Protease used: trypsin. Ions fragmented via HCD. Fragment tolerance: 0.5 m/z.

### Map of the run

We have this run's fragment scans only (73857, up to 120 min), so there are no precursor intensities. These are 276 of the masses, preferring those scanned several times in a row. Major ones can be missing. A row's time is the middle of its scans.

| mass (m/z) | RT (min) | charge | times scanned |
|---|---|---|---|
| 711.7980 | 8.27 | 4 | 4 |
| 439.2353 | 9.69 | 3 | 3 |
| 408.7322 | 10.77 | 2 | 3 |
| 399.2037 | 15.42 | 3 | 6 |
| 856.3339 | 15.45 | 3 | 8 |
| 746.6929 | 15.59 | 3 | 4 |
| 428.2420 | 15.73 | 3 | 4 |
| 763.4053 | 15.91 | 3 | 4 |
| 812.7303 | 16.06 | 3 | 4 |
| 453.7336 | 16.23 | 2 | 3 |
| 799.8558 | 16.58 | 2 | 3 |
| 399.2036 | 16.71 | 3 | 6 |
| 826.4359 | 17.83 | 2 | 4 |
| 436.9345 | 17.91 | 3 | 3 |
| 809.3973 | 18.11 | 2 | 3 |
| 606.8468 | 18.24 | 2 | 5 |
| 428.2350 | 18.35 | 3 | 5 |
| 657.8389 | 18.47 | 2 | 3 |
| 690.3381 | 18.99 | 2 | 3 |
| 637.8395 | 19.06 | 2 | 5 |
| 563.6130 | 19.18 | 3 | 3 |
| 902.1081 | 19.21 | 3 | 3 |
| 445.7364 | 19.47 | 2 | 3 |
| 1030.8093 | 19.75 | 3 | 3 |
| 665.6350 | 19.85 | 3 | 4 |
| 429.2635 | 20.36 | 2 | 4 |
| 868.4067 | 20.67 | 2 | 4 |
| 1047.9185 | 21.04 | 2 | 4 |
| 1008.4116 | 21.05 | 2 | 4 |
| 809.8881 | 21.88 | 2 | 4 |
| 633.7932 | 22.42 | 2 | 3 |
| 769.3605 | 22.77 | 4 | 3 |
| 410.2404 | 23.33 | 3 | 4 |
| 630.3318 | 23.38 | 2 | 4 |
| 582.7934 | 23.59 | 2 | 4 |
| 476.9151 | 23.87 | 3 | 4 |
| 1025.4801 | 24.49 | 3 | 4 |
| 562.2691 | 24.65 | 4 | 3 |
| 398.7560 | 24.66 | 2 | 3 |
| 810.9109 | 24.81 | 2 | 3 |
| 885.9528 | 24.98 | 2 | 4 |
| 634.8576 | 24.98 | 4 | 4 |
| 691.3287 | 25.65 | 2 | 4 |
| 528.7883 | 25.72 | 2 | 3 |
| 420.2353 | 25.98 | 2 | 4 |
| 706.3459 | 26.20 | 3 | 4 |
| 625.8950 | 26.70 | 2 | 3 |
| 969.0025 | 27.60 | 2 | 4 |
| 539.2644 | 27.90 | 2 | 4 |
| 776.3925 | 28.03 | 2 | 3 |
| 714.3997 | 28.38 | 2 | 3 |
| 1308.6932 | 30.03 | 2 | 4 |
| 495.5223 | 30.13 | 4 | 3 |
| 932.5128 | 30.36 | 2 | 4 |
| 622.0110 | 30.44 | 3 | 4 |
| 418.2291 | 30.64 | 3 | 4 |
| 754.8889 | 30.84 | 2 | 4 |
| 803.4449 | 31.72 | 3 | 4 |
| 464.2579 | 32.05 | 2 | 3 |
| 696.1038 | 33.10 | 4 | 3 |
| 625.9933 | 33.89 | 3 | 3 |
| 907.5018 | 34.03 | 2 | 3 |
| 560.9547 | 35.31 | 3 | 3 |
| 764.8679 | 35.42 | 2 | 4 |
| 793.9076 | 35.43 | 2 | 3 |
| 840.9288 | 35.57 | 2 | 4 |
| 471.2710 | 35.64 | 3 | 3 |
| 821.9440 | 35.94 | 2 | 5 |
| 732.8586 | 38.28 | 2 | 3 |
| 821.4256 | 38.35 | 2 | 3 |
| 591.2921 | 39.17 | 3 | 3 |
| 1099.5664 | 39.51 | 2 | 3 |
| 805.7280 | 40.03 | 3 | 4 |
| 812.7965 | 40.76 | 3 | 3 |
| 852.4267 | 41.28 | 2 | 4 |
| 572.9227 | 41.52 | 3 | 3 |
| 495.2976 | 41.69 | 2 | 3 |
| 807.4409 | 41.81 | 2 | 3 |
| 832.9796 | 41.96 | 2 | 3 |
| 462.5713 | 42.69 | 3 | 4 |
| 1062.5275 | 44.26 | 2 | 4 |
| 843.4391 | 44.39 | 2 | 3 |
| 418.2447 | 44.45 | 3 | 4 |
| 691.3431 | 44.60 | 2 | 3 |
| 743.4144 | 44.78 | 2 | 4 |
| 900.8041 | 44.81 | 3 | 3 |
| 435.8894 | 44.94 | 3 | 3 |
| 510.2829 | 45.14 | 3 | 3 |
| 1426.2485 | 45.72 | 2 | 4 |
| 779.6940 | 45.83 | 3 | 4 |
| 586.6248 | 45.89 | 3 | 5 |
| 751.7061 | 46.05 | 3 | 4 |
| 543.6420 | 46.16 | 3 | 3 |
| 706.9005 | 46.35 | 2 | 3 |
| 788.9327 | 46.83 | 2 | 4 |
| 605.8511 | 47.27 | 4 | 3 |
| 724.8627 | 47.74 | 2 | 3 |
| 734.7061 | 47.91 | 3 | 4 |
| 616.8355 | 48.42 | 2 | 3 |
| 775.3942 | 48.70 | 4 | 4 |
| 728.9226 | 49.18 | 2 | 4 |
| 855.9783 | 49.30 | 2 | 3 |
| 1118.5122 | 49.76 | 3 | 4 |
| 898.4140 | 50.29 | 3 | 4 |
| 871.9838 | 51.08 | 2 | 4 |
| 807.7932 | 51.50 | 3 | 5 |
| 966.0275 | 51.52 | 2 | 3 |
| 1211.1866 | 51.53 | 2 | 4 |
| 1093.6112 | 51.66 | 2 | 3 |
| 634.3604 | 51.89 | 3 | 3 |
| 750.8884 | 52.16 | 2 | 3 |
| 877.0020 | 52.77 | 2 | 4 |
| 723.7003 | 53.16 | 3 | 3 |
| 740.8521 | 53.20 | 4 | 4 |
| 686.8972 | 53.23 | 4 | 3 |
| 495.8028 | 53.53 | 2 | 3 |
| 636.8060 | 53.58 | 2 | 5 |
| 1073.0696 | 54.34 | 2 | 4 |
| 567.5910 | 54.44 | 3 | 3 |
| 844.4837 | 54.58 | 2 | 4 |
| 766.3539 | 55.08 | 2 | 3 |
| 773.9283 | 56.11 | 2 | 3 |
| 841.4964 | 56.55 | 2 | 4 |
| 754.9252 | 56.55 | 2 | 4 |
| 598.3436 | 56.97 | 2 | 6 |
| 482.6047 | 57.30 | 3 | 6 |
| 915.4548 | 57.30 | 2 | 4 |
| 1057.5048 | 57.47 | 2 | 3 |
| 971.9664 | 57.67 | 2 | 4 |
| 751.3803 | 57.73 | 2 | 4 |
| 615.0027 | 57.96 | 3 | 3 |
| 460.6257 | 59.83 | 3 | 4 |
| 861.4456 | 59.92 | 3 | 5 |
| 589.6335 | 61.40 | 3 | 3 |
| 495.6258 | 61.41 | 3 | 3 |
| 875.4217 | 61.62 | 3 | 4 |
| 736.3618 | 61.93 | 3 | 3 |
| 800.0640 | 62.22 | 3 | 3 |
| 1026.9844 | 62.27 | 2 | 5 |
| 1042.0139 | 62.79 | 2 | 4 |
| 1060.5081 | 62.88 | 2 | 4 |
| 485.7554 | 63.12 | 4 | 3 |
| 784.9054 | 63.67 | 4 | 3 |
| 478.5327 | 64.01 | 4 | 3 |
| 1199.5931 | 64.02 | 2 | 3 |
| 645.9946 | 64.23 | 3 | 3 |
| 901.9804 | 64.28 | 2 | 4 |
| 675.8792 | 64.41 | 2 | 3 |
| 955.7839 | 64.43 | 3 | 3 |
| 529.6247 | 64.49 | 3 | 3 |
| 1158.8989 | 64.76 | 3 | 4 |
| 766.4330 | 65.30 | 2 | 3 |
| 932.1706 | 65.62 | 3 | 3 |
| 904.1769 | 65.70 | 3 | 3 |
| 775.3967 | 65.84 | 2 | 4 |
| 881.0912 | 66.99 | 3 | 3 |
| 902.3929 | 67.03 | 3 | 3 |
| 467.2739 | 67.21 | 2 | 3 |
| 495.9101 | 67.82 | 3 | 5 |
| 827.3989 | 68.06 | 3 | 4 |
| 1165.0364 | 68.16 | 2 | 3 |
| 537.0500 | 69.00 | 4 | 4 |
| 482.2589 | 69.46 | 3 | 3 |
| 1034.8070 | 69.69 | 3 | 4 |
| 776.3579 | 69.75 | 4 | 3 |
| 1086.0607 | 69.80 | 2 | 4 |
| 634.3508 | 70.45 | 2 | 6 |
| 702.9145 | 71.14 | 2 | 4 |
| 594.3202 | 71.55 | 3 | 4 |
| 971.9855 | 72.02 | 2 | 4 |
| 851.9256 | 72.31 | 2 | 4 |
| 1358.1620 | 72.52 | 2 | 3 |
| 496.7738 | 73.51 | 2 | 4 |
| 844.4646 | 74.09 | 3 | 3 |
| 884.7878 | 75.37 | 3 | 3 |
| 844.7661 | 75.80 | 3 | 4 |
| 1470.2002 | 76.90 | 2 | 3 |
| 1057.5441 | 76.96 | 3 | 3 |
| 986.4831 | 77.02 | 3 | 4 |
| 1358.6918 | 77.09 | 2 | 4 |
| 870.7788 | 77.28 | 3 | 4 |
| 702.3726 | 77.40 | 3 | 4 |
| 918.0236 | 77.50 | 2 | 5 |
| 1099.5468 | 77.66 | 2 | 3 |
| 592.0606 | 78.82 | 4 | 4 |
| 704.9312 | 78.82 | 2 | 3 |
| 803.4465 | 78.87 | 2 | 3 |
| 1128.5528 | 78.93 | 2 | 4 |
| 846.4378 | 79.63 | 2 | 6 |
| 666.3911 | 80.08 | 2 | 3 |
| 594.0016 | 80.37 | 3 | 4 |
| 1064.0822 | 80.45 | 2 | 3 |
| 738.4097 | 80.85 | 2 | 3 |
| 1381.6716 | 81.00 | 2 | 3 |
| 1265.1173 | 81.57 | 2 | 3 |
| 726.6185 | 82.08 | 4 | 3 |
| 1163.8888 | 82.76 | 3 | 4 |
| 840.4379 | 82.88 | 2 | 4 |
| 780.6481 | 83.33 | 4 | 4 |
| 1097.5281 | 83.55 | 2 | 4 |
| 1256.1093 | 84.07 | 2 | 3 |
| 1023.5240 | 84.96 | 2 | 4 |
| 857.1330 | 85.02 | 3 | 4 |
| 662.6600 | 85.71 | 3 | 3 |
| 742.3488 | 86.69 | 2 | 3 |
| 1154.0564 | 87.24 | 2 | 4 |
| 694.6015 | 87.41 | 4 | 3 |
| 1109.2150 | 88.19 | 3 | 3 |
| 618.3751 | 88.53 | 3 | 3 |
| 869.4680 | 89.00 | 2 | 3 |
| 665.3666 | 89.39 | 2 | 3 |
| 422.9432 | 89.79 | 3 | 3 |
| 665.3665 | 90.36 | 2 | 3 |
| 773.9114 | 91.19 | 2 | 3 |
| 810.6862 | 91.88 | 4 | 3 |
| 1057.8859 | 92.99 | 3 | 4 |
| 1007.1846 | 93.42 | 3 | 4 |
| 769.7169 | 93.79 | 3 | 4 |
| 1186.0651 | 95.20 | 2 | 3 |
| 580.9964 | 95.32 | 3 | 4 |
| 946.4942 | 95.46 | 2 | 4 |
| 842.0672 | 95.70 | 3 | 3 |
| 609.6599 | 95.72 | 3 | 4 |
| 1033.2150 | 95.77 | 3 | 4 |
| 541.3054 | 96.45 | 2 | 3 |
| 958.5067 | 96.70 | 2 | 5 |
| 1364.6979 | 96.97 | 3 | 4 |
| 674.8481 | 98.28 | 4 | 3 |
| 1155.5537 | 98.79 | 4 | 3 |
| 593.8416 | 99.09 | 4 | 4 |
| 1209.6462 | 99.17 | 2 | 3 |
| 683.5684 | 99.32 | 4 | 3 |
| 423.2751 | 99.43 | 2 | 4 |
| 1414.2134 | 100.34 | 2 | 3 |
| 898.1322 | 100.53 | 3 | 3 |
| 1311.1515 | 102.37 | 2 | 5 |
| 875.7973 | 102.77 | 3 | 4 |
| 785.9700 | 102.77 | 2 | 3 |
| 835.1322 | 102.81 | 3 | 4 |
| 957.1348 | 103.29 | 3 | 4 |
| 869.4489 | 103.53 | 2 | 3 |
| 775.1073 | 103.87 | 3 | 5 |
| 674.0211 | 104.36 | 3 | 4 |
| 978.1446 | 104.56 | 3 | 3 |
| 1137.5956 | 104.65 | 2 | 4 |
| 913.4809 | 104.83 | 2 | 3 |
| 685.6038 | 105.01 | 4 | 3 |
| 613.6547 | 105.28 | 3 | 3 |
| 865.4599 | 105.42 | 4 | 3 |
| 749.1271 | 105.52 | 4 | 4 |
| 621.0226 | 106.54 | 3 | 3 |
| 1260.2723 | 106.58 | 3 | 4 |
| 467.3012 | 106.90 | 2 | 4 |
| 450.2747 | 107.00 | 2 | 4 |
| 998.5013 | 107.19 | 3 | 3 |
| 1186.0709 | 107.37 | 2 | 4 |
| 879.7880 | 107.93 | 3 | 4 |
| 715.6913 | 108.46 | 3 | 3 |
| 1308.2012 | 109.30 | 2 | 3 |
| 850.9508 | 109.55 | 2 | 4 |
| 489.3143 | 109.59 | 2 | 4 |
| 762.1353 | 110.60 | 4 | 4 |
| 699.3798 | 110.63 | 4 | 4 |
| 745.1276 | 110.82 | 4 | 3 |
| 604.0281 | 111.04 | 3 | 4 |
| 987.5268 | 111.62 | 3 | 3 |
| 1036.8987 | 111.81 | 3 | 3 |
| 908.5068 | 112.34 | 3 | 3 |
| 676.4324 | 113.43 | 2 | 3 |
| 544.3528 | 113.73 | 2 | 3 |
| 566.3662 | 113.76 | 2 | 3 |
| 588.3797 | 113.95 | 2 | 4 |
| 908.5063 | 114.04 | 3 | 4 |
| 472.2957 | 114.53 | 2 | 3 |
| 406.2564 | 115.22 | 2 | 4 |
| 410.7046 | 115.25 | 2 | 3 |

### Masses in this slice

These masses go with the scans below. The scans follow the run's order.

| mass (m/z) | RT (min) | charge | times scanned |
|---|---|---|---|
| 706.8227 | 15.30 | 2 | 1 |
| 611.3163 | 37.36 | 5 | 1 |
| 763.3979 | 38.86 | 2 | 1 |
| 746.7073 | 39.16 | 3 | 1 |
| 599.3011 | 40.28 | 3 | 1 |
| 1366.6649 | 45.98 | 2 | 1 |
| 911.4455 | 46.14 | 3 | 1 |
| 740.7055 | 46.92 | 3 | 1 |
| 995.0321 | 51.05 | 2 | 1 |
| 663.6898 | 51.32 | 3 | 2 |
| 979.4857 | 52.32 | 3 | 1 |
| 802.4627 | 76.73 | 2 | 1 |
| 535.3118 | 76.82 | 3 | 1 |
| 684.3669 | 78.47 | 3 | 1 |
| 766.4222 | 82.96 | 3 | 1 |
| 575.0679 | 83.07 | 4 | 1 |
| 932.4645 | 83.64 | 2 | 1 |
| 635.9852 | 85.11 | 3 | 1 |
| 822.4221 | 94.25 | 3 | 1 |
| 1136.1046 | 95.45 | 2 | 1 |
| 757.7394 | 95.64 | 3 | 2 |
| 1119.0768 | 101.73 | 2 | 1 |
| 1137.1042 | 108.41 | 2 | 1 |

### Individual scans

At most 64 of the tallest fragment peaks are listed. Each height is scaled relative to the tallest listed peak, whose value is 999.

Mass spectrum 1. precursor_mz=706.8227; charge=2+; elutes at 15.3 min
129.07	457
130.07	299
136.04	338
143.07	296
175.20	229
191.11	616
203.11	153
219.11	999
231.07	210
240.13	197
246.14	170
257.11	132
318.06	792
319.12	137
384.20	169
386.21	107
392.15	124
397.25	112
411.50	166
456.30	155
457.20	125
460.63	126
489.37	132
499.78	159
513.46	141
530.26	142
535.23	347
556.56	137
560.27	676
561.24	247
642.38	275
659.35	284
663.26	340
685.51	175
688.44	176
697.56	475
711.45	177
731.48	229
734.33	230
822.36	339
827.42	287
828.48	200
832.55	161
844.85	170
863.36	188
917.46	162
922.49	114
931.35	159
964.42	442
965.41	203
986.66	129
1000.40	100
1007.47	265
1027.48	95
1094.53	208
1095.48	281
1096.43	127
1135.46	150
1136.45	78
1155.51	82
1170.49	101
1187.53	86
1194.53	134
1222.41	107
Peptide: SMVMTEAQKESTA [99%]
Peak annotations: y2 at 191.11 | b2 at 219.11 | b3 at 318.06 | y5 at 535.23 | y6 at 663.26 | p-H2O^2 at 697.56 | y7 at 734.33 | y8 at 863.36 | y9 at 964.42 | y9 iso1 at 965.41 | y10 at 1095.48 | y10 iso1 at 1096.43 | b10 at 1135.46 | b10 iso1 at 1136.45 | y11 at 1194.53 | b11 at 1222.41

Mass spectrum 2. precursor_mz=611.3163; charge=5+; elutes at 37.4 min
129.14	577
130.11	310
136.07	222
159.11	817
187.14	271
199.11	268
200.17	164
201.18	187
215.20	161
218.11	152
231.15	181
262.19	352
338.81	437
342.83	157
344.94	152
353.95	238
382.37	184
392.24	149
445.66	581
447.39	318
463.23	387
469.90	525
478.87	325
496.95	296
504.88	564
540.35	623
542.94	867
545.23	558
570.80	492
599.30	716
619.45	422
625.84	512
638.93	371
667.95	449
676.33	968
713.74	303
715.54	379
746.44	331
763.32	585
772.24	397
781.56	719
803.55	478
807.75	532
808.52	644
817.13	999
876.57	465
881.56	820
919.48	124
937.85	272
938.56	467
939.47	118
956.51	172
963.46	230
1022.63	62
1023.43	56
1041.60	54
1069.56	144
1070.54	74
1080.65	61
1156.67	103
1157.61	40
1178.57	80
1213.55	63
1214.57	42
Peptide: ADWQVRHDAVLEAGGLHIIGTERHESR [99%]
Peak annotations: imm. W at 159.11 | b2 at 187.14 | y2 at 262.19 | y5^2 at 342.83 | b7^2 at 447.39 | b8^2 at 504.88 | b9^2 at 540.35 | y9^2 at 542.94 | y15^3 at 545.23 | b17^3 at 619.45 | y17^3 at 625.84 | y11^2 at 667.95 | b13^2 at 746.44 | y14^2 at 781.56 | b15^2 at 803.55 | y15^2 at 817.13 | y16^2 at 881.56 | b17-H2O^2 at 919.48 | y17^2 at 937.85 | y25^3 at 956.51 | b19^2 at 1041.60 | y20^2 at 1080.65 | b10 at 1178.57

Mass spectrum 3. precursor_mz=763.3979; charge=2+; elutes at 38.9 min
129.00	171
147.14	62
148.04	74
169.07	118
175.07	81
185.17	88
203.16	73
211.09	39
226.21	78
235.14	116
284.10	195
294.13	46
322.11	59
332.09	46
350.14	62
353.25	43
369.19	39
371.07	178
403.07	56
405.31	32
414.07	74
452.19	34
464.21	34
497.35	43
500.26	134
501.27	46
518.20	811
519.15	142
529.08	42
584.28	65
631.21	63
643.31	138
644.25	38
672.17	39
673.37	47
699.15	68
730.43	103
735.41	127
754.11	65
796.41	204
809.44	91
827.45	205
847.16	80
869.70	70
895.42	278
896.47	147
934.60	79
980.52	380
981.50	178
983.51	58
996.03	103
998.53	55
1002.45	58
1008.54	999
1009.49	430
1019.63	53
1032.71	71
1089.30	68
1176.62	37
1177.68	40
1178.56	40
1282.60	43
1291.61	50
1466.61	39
Peptide: RIVQSPDVIPADSE [98%]
Peak annotations: a1 at 129.00 | y1 at 148.04 | y2 at 235.14 | y3-H2O at 332.09 | y3 at 350.14 | b3 at 369.19 | y4-H2O at 403.07 | b4 at 497.35 | y5-H2O at 500.26 | y5-H2O iso1 at 501.27 | y5 at 518.20 | y5 iso1 at 519.15 | b5 at 584.28 | y6 at 631.21 | y7 at 730.43 | b7 at 796.41 | y8-H2O at 827.45 | b8 at 895.42 | b8 iso1 at 896.47 | b9 at 1008.54 | b9 iso1 at 1009.49 | b11 at 1176.62 | b12 at 1291.61

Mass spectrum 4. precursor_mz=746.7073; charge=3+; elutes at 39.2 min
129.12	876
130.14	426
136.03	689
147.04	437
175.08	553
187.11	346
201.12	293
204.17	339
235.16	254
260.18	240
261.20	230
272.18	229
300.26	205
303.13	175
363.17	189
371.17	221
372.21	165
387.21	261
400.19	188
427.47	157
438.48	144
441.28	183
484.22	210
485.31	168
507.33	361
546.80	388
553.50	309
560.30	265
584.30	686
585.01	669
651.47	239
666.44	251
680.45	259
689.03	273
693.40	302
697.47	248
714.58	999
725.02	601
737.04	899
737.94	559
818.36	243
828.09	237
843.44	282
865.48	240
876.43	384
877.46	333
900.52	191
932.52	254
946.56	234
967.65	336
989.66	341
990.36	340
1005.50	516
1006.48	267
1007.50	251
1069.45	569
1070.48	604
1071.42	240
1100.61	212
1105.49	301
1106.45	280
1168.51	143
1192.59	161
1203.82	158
Peptide: DRPIVIM[Oxidation]LDPGHGGEDSGAVGK picked at isotope +2 [98%]
Peak annotations: y1-H2O at 129.12 | y1 at 147.04 | y2 at 204.17 | b2 at 272.18 | y3 at 303.13 | y11^2 at 507.33 | y13^2 at 584.30 | a6 at 666.44 | b21^3 at 697.47 | y10 at 876.43 | b19^2 at 967.65 | b9 at 1069.45 | y12 at 1070.48 | y12 iso1 at 1071.42

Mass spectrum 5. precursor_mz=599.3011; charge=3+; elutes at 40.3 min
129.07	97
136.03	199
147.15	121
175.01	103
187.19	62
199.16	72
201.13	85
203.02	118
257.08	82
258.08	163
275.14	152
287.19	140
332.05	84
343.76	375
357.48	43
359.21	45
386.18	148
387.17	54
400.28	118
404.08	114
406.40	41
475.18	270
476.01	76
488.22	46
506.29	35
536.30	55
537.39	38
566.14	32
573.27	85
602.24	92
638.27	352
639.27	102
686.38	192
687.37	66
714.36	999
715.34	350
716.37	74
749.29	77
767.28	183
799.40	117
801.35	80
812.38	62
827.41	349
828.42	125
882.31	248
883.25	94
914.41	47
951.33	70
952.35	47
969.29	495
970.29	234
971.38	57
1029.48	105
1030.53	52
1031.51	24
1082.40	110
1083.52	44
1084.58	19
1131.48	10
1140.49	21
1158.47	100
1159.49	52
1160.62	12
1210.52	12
Peptide: AMRELLLSDEYAEQK [99%]
Peak annotations: y1-H2O at 129.07 | imm. Y at 136.03 | y1 at 147.15 | a2 at 175.01 | b2 at 203.02 | y2-H2O at 257.08 | y2-NH3 at 258.08 | y2 at 275.14 | b3 at 359.21 | y3-H2O at 386.18 | y3 at 404.08 | y4 at 475.18 | y4 iso1 at 476.01 | b4 at 488.22 | b9-H2O^2 at 506.29 | a5 at 573.27 | y5 at 638.27 | y5 iso1 at 639.27 | a6 at 686.38 | b6 at 714.36 | b6 iso1 at 715.34 | y6-H2O at 749.29 | y6 at 767.28 | b7 at 827.41 | b7 iso1 at 828.42 | y7 at 882.31 | y7 iso1 at 883.25 | b8 at 914.41 | y8-H2O at 951.33 | y8 at 969.29 | y8 iso1 at 970.29 | b9 at 1029.48 | b9 iso1 at 1030.53 | y9 at 1082.40 | y9 iso1 at 1083.52 | b10-H2O at 1140.49 | b10 at 1158.47 | b10 iso1 at 1159.49

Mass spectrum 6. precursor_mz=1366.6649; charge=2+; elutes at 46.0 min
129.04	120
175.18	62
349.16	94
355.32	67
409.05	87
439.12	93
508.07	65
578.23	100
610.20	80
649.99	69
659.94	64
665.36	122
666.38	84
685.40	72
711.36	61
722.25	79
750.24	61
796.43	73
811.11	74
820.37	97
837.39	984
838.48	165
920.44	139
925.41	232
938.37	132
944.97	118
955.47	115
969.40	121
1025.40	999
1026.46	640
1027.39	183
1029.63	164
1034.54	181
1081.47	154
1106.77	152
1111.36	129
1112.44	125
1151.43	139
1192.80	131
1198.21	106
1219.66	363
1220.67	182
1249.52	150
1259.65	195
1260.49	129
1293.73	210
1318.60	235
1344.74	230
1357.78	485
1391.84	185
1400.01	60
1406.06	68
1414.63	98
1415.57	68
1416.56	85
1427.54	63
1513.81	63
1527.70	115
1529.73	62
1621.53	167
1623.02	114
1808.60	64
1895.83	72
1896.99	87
Peptide: LTHRLTDTPAIVSTDADEMSTQMAK [99%]
Peak annotations: y1-H2O at 129.04 | y3 at 349.16 | b4 at 508.07 | y5 at 578.23 | b12^2 at 659.94 | y6 at 665.36 | b6 at 722.25 | y7 at 796.43 | b7-NH3 at 820.37 | b7 at 837.39 | b7 iso1 at 838.48 | b8-H2O at 920.44 | y8 at 925.41 | b8 at 938.37 | b19-H2O^2 at 1025.40 | b19^2 at 1034.54 | b10 at 1106.77 | y10 at 1111.36 | b22^2 at 1192.80 | b11 at 1219.66 | b11 iso1 at 1220.67 | y23^2 at 1259.65 | b24^2 at 1293.73 | b12 at 1318.60 | p-H2O^2 at 1357.78 | y13 at 1414.63 | y13 iso1 at 1415.57 | y14 at 1513.81 | b15 at 1621.53 | y18 at 1895.83 | y18 iso1 at 1896.99

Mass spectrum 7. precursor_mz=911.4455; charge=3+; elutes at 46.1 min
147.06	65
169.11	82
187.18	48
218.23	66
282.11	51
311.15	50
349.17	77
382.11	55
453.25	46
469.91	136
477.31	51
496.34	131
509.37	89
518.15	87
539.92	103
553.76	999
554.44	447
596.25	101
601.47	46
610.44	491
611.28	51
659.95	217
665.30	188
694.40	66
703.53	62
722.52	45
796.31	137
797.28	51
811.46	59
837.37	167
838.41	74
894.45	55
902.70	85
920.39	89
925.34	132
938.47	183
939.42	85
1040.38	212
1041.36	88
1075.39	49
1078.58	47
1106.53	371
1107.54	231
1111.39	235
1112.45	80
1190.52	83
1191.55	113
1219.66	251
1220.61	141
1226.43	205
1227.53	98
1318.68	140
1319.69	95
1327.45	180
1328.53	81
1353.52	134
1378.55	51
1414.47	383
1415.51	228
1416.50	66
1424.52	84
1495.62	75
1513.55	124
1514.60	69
The same neutral mass as scan 6, at another charge and at about the same time. The peaks in common include scan 6's b12^2, y3, y6, y7, y8, y10, y13 and y14.
Peptide: LTHRLTDTPAIVSTDADEMSTQMAK [99%]
Peak annotations: y1 at 147.06 | a2 at 187.18 | y2 at 218.23 | b5^2 at 311.15 | y3 at 349.17 | b8^2 at 469.91 | y4 at 477.31 | b9^2 at 518.15 | b10^2 at 553.76 | b11^2 at 610.44 | b12^2 at 659.95 | y6 at 665.30 | b13^2 at 703.53 | b6 at 722.52 | y7 at 796.31 | y7 iso1 at 797.28 | b15^2 at 811.46 | b7 at 837.37 | b7 iso1 at 838.41 | b8-H2O at 920.39 | y8 at 925.34 | b8 at 938.47 | b8 iso1 at 939.42 | y9 at 1040.38 | y9 iso1 at 1041.36 | b10 at 1106.53 | b10 iso1 at 1107.54 | y10 at 1111.39 | y10 iso1 at 1112.45 | y22^2 or a11 at 1191.55 | b11 at 1219.66 | b11 iso1 at 1220.61 | y11 at 1226.43 | y11 iso1 at 1227.53 | b12 at 1318.68 | b12 iso1 at 1319.69 | y12 at 1327.45 | y12 iso1 at 1328.53 | y13 at 1414.47 | y13 iso1 at 1415.51 | y14-H2O at 1495.62 | y14 at 1513.55 | y14 iso1 at 1514.60

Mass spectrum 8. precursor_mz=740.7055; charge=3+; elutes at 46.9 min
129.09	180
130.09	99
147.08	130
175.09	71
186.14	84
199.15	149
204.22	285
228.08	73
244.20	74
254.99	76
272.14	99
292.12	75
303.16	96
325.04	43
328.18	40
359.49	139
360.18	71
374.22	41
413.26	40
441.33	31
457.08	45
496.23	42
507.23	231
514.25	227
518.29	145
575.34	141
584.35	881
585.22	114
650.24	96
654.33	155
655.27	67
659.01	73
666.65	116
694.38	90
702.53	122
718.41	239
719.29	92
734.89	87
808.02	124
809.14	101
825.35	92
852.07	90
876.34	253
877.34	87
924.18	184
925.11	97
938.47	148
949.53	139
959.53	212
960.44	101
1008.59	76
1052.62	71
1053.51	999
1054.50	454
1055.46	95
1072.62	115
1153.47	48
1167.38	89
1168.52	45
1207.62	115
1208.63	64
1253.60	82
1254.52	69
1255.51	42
Peptide: DRPIVIMLDPGHGGEDSGAVGK [99%]
Peak annotations: y1-H2O at 129.09 | y1 at 147.08 | y2-H2O at 186.14 | y2 at 204.22 | a2 at 244.20 | b2-NH3 at 254.99 | b2 at 272.14 | y3 at 303.16 | y4 at 374.22 | y11^2 at 507.23 | y6 at 518.29 | y13-H2O^2 at 575.34 | y13^2 at 584.35 | b6 at 694.38 | y21^3 at 702.53 | p-H2O^3 at 734.89 | b7 at 825.35 | b16^2 at 852.07 | y10 at 876.34 | y10 iso1 at 877.34 | b18^2 at 924.18 | b8 at 938.47 | b19^2 at 959.53 | b9 at 1053.51 | b9 iso1 at 1054.50 | y13 at 1167.38 | y13 iso1 at 1168.52 | b11 at 1207.62 | b11 iso1 at 1208.63

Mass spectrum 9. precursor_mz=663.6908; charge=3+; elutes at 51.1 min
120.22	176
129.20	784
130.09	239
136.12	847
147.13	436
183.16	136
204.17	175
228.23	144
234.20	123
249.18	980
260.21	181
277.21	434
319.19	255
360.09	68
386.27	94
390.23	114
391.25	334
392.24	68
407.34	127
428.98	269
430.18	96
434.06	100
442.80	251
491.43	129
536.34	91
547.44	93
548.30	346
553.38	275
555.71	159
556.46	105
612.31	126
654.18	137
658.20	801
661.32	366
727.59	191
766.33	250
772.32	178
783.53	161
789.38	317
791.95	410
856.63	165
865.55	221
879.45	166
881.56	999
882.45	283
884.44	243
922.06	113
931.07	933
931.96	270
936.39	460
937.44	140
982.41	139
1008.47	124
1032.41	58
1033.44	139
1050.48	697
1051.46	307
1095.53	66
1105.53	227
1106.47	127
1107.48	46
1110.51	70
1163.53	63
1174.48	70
Peptide: KVEERELPELTEEFIK [99%]
Peak annotations: imm. F at 120.22 | y1-H2O at 129.20 | y1 at 147.13 | y3^2 at 204.17 | b2 at 228.23 | y2 at 260.21 | b6^2 at 386.27 | y3-NH3 at 390.23 | y3 at 407.34 | b7^2 at 442.80 | b8^2 at 491.43 | y4 at 536.34 | y9^2 at 553.38 | b9^2 at 555.71 | b10^2 at 612.31 | b12^2 at 727.59 | y6 at 766.33 | b13^2 at 791.95 | b14^2 at 865.55 | y7 at 879.45 | y14^2 at 881.56 | b7 at 884.44 | b15^2 or y15-H2O^2 at 922.06 | y15^2 at 931.07 | y8 at 1008.47 | y9 at 1105.53 | y9 iso1 at 1106.47 | b9 at 1110.51

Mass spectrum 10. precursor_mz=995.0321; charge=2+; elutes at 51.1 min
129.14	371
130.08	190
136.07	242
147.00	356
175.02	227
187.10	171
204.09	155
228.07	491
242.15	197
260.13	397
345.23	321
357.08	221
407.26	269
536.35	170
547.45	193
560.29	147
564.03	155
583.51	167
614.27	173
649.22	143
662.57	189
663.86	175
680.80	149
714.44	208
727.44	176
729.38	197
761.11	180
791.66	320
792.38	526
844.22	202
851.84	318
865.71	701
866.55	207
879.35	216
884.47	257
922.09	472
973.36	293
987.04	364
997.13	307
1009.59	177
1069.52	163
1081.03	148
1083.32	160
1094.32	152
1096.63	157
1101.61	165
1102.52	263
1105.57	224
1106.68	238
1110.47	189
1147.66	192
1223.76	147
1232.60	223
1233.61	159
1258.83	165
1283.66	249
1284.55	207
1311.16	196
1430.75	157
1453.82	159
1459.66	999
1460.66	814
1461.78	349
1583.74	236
The same neutral mass as scan 9, at another charge and at about the same time. Recurring here: scan 9's b13^2, b14^2, y1, y2, y3, y4, y7 and y9.
Peptide: KVEERELPELTEEFIK [99%]
Peak annotations: y1-H2O at 129.14 | y1 at 147.00 | b2 at 228.07 | y2-H2O at 242.15 | y2 at 260.13 | b3 at 357.08 | y3 at 407.26 | y4 at 536.35 | a5 at 614.27 | b12^2 at 727.44 | b13^2 at 792.38 | b14^2 at 865.71 | y7 at 879.35 | b7 at 884.47 | b15^2 or y15-H2O^2 at 922.09 | y9 at 1105.57 | b9 at 1110.47 | b10 at 1223.76 | b12 at 1453.82

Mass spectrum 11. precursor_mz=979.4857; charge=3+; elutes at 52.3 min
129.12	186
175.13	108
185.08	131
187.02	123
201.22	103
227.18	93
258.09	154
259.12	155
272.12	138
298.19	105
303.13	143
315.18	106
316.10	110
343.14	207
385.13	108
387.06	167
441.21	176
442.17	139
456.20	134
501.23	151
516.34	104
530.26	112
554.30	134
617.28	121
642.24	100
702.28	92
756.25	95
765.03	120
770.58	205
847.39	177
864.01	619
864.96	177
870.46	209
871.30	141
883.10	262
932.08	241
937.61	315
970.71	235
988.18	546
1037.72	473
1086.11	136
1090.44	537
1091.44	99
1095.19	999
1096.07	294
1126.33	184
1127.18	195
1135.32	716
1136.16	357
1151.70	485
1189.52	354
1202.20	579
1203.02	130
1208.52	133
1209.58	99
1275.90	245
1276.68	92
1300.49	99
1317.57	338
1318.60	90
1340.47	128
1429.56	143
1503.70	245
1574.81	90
Peptide: AGEEFTIDVTFPEEYHAENLKGKAAK[Acetyl] [50%]; or AGEEFTIDVTFPEEYHAENLKGK[Acetyl]AAK [25%]; or AGEEFTIDVTFPEEYHAENLK[Acetyl]GKAAK [10%]
Localization is not certain.
Peak annotations under the best match: b2 at 129.12 | b3 at 258.09 | b4 at 387.06 | y4-H2O at 441.21 | y13^3 or y9^2 at 501.23 | y5 at 516.34 | b6-H2O at 617.28 | y15^2 at 864.01 | y16^2 at 937.61 | y17^2 at 988.18 | y18^2 at 1037.72 | y19-H2O^2 at 1086.11 | b19^2 at 1090.44 | y19^2 at 1095.19 | y20^2 at 1151.70 | y21^2 at 1202.20 | y11 at 1208.52 | y11 iso1 at 1209.58 | y22^2 at 1275.90 | y23^2 at 1340.47

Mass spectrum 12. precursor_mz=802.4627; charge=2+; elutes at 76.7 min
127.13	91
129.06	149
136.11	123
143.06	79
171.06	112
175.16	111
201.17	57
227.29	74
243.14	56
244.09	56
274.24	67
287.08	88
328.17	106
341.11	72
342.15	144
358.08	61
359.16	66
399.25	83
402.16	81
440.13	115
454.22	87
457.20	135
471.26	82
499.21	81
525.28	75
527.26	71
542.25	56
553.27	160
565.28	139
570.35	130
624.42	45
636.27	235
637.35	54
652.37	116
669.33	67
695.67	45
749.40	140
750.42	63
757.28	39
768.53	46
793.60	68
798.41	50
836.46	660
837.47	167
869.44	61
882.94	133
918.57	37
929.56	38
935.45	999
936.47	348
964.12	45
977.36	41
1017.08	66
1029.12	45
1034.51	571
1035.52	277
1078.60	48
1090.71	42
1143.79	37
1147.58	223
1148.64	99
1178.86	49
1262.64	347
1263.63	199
Peptide: VAK[Carbamyl]DLVVSLAYQVR [75%]; or [Carbamyl]-VAKDLVVSLAYQVR [15%]
Localization is not certain.
Peak annotations under the best match: imm. Y at 136.11 | a2 at 143.06 | b2 at 171.06 | y1 at 175.16 | y2 at 274.24 | b3 at 342.15 | y3 at 402.16 | b4-NH3 at 440.13 | b4 at 457.20 | a5 at 542.25 | b5-NH3 at 553.27 | y4 at 565.28 | b5 at 570.35 | y5 at 636.27 | y5 iso1 at 637.35 | b6-NH3 at 652.37 | b6 at 669.33 | y6 at 749.40 | b7 at 768.53 | p-H2O^2 at 793.60 | y7 at 836.46 | y8-NH3 at 918.57 | y8 at 935.45 | y8 iso1 at 936.47 | y9 at 1034.51 | y9 iso1 at 1035.52 | y10 at 1147.58 | y10 iso1 at 1148.64 | y11 at 1262.64 | y11 iso1 at 1263.63

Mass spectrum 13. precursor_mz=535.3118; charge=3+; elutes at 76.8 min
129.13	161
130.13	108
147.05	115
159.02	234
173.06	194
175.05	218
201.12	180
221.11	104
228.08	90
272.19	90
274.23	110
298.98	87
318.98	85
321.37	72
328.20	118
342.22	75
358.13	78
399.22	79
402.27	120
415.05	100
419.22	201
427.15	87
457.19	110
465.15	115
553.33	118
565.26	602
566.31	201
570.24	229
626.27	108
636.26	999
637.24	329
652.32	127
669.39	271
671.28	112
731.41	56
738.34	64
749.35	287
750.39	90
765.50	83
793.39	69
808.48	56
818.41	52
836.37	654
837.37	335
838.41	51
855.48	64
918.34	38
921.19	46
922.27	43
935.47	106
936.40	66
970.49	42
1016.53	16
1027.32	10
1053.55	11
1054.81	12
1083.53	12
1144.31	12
Peptide: VAK[Carbamyl]DLVVSLAYQVR [45%]; or [Carbamyl]-VAKDLVVSLAYQVR [40%]
Localization is not certain.
Peak annotations under the best match: y1 at 175.05 | y2 at 274.23 | b3 at 342.22 | y3 at 402.27 | y7^2 or b8-H2O^2 at 419.22 | b4 at 457.19 | b5-NH3 at 553.33 | y4 at 565.26 | y4 iso1 at 566.31 | b5 at 570.24 | y5 at 636.26 | y5 iso1 at 637.24 | b6-NH3 at 652.32 | b6 at 669.39 | y6-H2O at 731.41 | y6 at 749.35 | y6 iso1 at 750.39 | y7-H2O at 818.41 | y7 at 836.37 | y7 iso1 at 837.37 | b8 at 855.48 | y8 at 935.47 | y8 iso1 at 936.40

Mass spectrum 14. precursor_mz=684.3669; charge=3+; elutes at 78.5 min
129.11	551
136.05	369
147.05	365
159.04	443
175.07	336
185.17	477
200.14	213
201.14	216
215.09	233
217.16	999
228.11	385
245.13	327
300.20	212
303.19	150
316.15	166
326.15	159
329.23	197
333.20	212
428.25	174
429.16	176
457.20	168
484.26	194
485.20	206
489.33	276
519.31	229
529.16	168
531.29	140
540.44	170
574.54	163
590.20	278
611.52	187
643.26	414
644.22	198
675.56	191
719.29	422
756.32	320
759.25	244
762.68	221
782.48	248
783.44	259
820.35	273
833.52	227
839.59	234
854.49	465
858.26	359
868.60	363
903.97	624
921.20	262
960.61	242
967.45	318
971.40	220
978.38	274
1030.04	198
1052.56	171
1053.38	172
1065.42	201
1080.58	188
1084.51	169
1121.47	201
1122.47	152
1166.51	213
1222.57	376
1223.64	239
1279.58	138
Peptide: MIAGLETITSGDLFIGEKR [99%]
Peak annotations: y1 at 175.07 | a2 at 217.16 | b2 at 245.13 | y2 at 303.19 | b3 at 316.15 | y4 at 489.33 | y13^2 at 719.29 | y14^2 at 783.44 | y16^2 at 868.60 | y17^2 at 903.97 | y18^2 at 960.61 | y10 at 1121.47 | y10 iso1 at 1122.47 | y11 at 1222.57 | y11 iso1 at 1223.64

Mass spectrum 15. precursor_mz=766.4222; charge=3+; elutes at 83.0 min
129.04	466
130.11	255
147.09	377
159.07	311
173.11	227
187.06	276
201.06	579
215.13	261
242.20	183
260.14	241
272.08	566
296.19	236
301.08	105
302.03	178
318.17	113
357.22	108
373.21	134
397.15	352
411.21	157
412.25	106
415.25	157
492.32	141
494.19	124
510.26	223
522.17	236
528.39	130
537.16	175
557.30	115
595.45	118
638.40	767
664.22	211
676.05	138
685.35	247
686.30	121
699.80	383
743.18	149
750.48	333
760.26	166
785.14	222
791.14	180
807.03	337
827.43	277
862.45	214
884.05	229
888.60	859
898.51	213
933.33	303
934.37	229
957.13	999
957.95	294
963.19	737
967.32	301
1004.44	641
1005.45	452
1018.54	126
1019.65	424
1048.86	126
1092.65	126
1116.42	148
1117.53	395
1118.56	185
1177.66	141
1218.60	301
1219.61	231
Peptide: AEAIHYIGDLVQRTEVELLK [99%]
Peak annotations: y1-H2O at 129.04 | y1 at 147.09 | a2 at 173.11 | b2 at 201.06 | y2-H2O at 242.20 | y2 at 260.14 | b3 at 272.08 | y3 at 373.21 | y8^2 or a5 at 494.19 | b5 at 522.17 | y16^3 at 638.40 | y11^2 at 664.22 | b6 at 685.35 | b6 iso1 at 686.30 | y18^3 at 699.80 | y13^2 at 750.48 | y14^2 at 807.03 | a8 at 827.43 | y15^2 at 888.60 | b16^2 at 898.51 | y16^2 at 957.13 | b17^2 at 963.19 | b18^2 at 1019.65

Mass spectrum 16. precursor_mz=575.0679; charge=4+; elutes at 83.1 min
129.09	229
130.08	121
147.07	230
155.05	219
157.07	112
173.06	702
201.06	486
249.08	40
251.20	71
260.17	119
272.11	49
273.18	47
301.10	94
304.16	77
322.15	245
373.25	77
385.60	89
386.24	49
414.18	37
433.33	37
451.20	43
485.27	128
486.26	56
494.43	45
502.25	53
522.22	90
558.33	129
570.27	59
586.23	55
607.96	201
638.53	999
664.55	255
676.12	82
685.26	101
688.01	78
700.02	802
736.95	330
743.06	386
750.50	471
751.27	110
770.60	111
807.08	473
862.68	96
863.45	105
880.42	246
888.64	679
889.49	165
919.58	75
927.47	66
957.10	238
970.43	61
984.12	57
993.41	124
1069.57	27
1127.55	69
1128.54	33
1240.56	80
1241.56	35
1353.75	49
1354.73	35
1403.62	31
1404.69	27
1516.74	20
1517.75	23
The same neutral mass as scan 15, in a different charge state and at about the same time. Recurring here: scan 15's y3, y11^2, y13^2, y14^2, y15^2, y16^2, y16^3 and y18^3.
Peptide: AEAIHYIGDLVQRTEVELLK [99%]
Peak annotations: y1-H2O at 129.09 | y1 at 147.07 | a2 at 173.06 | b2 at 201.06 | y2 at 260.17 | b3 at 272.11 | y5^2 at 301.10 | y3 at 373.25 | y4-NH3 at 485.27 | y4-NH3 iso1 at 486.26 | y4 at 502.25 | b5 at 522.22 | y9^2 at 558.33 | y10^2 at 607.96 | y16^3 at 638.53 | y11^2 at 664.55 | y17^3 at 676.12 | b6 at 685.26 | y18^3 at 700.02 | y19-H2O^3 at 736.95 | y19^3 at 743.06 | y13^2 at 750.50 | y14^2 at 807.08 | y15^2 at 888.64 | y16^2 at 957.10 | b9 at 970.43

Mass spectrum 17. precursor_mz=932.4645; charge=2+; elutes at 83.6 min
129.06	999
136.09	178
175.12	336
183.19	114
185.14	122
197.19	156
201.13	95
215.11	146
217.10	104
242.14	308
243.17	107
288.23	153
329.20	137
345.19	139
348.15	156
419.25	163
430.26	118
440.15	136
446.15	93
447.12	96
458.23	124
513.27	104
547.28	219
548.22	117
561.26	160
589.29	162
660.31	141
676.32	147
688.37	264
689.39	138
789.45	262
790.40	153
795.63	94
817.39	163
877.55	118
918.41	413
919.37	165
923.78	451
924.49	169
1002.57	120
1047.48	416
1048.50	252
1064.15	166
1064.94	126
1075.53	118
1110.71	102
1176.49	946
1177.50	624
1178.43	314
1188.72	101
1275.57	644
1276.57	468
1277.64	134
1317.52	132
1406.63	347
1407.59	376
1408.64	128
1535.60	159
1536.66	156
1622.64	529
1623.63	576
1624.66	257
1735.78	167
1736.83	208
Peptide: KLSEMVEEELEQMIR [99%]
Peak annotations: y1 at 175.12 | b2 at 242.14 | y2 at 288.23 | b3 at 329.20 | y3 at 419.25 | a4 at 430.26 | b4-H2O at 440.15 | b4 at 458.23 | y4 at 547.28 | a5 at 561.26 | b5 at 589.29 | a6 at 660.31 | y5 at 676.32 | b6 at 688.37 | b6 iso1 at 689.39 | y6 at 789.45 | y6 iso1 at 790.40 | b7 at 817.39 | y7 at 918.41 | y7 iso1 at 919.37 | p-H2O^2 at 923.78 | y8 at 1047.48 | y8 iso1 at 1048.50 | b9 at 1075.53 | y9 at 1176.49 | y9 iso1 at 1177.50 | y10 at 1275.57 | y10 iso1 at 1276.57 | b11 at 1317.52 | y11 at 1406.63 | y11 iso1 at 1407.59 | y12 at 1535.60 | y12 iso1 at 1536.66 | y13 at 1622.64 | y13 iso1 at 1623.63 | y14 at 1735.78 | y14 iso1 at 1736.83

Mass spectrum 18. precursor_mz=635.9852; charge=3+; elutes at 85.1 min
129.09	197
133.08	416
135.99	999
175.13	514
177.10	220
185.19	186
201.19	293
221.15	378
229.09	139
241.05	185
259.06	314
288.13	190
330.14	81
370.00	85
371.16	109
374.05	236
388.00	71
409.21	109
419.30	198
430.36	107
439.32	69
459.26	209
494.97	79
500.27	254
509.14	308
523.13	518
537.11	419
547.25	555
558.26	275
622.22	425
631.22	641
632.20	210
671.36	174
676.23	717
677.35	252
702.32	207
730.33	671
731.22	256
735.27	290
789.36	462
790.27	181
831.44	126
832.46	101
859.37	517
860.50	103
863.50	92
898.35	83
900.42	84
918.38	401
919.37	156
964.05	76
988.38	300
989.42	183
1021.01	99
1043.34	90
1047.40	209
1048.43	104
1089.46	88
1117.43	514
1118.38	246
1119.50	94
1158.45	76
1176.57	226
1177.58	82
Peptide: [Acetyl]-KLSEMVEEELEQMIR [25%]; or K[Acetyl]LSEMVEEELEQMIR [5%]
Localization is not certain.
Peak annotations under the best match: y1 at 175.13 | y2 at 288.13 | b3 at 371.16 | y3 at 419.30 | b7^2 at 430.36 | b8^2 at 494.97 | b4 at 500.27 | y4 at 547.25 | b5 at 631.22 | b5 iso1 at 632.20 | b11-H2O^2 at 671.36 | y5 at 676.23 | y5 iso1 at 677.35 | a6 at 702.32 | b6 at 730.33 | b6 iso1 at 731.22 | b12-H2O^2 at 735.27 | y6 at 789.36 | y6 iso1 at 790.27 | b7 at 859.37 | b7 iso1 at 860.50 | y7-H2O at 900.42 | y7 at 918.38 | y7 iso1 at 919.37 | b8 at 988.38 | b8 iso1 at 989.42 | y8 at 1047.40 | y8 iso1 at 1048.43 | b9 at 1117.43 | b9 iso1 at 1118.38 | y9-H2O at 1158.45 | y9 at 1176.57 | y9 iso1 at 1177.58

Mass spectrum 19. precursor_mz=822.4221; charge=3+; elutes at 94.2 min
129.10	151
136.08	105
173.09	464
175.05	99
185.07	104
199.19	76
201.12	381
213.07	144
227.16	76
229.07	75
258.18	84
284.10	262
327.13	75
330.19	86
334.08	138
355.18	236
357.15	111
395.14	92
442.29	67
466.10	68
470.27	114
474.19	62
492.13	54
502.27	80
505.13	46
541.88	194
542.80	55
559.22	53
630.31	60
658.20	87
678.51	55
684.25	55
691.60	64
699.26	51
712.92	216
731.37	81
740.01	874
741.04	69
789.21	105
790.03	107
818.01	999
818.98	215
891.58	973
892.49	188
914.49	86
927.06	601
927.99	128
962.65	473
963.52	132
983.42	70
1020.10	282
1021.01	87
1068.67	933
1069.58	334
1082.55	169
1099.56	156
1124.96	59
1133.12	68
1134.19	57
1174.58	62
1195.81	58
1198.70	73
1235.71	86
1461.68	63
Peptide: SLEPDAAFGVPSPDLIQYFSRR [99%]
Peak annotations: imm. Y at 136.08 | a2 at 173.09 | y1 at 175.05 | b2 at 201.12 | b3 at 330.19 | y8^2 at 541.88 | b7 at 684.25 | y11^2 at 691.60 | y19^3 at 712.92 | y12-NH3^2 or y12-H2O^2 at 731.37 | y12^2 at 740.01 | y13^2 at 789.21 | y14^2 at 818.01 | y15^2 at 891.58 | y16^2 at 927.06 | y17^2 at 962.65 | y18^2 at 1020.10 | y19^2 at 1068.67 | y8 at 1082.55 | y20^2 at 1133.12 | y12-NH3 at 1461.68

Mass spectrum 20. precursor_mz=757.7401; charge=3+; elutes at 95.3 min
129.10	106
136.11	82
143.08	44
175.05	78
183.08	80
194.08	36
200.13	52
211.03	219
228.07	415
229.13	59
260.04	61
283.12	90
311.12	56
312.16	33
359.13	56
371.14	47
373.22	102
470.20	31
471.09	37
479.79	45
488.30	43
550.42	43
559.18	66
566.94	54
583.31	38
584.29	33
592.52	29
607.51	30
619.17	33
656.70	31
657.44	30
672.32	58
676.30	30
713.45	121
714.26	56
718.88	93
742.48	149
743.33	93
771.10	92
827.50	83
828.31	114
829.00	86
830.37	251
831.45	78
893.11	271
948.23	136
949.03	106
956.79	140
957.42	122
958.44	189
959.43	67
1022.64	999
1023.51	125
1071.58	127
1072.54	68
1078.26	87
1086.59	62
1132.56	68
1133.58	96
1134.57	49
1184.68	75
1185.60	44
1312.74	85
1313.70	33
Peptide: VQMQEDDIQLLKSALADVVR [99%]
Peak annotations: y1 at 175.05 | a2 at 200.13 | b2-NH3 at 211.03 | b2 at 228.07 | b3 at 359.13 | y3 at 373.22 | y9^2 at 479.79 | y4 at 488.30 | y5 at 559.18 | y6 at 672.32 | y13^2 at 713.45 | y7 at 743.33 | y14^2 at 771.10 | y15^2 or b7-H2O at 828.31 | y8 at 830.37 | y8 iso1 at 831.45 | y16^2 at 893.11 | y17^2 at 956.79 | y9 at 958.44 | y18^2 at 1022.64 | y10 at 1071.58 | y10 iso1 at 1072.54 | y19^2 at 1086.59 | y11 at 1184.68 | y11 iso1 at 1185.60 | y12 at 1312.74

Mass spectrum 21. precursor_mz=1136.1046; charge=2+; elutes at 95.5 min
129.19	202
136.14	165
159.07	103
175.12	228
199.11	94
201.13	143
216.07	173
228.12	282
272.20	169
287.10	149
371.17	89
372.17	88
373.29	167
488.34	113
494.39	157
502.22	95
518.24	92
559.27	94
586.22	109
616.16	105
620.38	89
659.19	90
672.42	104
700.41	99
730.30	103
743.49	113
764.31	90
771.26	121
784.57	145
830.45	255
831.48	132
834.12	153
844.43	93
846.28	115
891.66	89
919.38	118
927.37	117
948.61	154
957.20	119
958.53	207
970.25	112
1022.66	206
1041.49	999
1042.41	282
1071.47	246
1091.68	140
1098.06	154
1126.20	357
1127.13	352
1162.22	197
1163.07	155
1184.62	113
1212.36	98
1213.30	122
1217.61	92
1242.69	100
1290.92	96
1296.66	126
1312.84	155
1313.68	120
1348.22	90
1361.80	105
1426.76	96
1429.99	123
The same neutral mass as scan 20, at another charge and at about the same time. Recurring here: scan 20's y6, y7, y8, y9, y11, y12, y17^2 and y18^2.
Peptide: VQMQEDDIQLLKSALADVVR [99%]
Peak annotations: y1 at 175.12 | b2 at 228.12 | y3 at 373.29 | y4 at 488.34 | y5 at 559.27 | b5 at 616.16 | y6 at 672.42 | y7 at 743.49 | y8 at 830.45 | y8 iso1 at 831.48 | b7 at 846.28 | y17^2 at 957.20 | y9 at 958.53 | y18^2 at 1022.66 | y11 at 1184.62 | b11-NH3 at 1296.66 | y12 at 1312.84

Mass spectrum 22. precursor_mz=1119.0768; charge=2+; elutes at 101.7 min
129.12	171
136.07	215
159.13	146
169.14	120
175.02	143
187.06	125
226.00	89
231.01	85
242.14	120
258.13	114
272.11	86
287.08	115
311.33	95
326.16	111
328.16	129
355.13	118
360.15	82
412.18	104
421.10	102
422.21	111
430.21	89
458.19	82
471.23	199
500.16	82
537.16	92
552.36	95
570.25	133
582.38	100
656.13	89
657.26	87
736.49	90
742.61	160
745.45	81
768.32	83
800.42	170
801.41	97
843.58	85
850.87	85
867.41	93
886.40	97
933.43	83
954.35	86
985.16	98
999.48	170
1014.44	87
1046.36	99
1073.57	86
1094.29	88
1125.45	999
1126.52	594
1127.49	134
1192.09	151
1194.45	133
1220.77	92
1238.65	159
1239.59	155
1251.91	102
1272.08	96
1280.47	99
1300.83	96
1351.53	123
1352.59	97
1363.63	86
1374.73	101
Peptide: GLTGQISNDIIPIDYTDFVR [90%]
Peak annotations: imm. Y at 136.07 | y1 at 175.02 | b3 at 272.11 | y3 at 421.10 | b6 at 570.25 | b7 at 657.26 | y6 at 800.42 | y6 iso1 at 801.41 | b9 at 886.40 | b10 at 999.48 | y9 at 1125.45 | y9 iso1 at 1126.52 | y10 at 1238.65 | y10 iso1 at 1239.59 | y11 at 1351.53 | y11 iso1 at 1352.59

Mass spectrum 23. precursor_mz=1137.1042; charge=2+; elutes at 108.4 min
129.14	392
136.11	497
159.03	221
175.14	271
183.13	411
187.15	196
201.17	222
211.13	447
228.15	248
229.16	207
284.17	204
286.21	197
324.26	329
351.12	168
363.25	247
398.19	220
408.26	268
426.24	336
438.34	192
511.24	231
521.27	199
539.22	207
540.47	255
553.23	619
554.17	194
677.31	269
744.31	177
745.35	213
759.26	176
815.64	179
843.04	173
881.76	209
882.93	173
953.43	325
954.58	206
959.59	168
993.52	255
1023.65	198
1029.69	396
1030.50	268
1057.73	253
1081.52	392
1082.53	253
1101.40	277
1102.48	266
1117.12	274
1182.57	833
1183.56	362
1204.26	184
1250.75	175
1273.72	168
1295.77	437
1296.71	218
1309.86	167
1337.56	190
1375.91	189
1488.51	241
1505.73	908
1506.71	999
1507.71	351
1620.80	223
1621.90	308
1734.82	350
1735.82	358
Peptide: GSAPLINDPLLTQYINSLGMR [99%]
Peak annotations: imm. Y at 136.11 | y1 at 175.14 | y3 at 363.25 | a5 at 398.19 | b5-H2O at 408.26 | b5 at 426.24 | a6 at 511.24 | b6-H2O at 521.27 | b6 at 539.22 | y6 at 677.31 | y8 at 953.43 | y8 iso1 at 954.58 | y18^2 at 1029.69 | y9 at 1081.52 | y9 iso1 at 1082.53 | y10 at 1182.57 | y10 iso1 at 1183.56 | y11 at 1295.77 | y11 iso1 at 1296.71 | y13 at 1505.73 | y13 iso1 at 1506.71 | y14 at 1620.80 | y15 at 1734.82 | y15 iso1 at 1735.82

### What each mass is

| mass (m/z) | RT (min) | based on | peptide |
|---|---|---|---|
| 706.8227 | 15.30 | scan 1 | SMVMTEAQKESTA |
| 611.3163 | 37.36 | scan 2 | ADWQVRHDAVLEAGGLHIIGTERHESR |
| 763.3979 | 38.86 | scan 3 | RIVQSPDVIPADSE |
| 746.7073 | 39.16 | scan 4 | DRPIVIM[Oxidation]LDPGHGGEDSGAVGK picked at isotope +2 |
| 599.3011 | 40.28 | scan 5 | AMRELLLSDEYAEQK |
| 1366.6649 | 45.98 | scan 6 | LTHRLTDTPAIVSTDADEMSTQMAK |
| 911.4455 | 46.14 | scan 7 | LTHRLTDTPAIVSTDADEMSTQMAK |
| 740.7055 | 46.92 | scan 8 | DRPIVIMLDPGHGGEDSGAVGK |
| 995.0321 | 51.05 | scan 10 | KVEERELPELTEEFIK |
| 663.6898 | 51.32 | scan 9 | KVEERELPELTEEFIK |
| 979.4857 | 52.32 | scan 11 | AGEEFTIDVTFPEEYHAENLKGKAAK[Acetyl] (site uncertain) |
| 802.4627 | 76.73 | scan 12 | VAK[Carbamyl]DLVVSLAYQVR (site uncertain) |
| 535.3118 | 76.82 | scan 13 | VAK[Carbamyl]DLVVSLAYQVR (site uncertain) |
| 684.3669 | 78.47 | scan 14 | MIAGLETITSGDLFIGEKR |
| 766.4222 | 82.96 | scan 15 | AEAIHYIGDLVQRTEVELLK |
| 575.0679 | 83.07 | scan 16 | AEAIHYIGDLVQRTEVELLK |
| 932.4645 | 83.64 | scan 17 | KLSEMVEEELEQMIR |
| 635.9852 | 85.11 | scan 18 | [Acetyl]-KLSEMVEEELEQMIR (only a guess) |
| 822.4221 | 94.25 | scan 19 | SLEPDAAFGVPSPDLIQYFSRR |
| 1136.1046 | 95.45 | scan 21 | VQMQEDDIQLLKSALADVVR |
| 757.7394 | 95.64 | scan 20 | VQMQEDDIQLLKSALADVVR |
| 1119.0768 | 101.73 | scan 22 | GLTGQISNDIIPIDYTDFVR |
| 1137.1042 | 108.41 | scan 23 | GSAPLINDPLLTQYINSLGMR |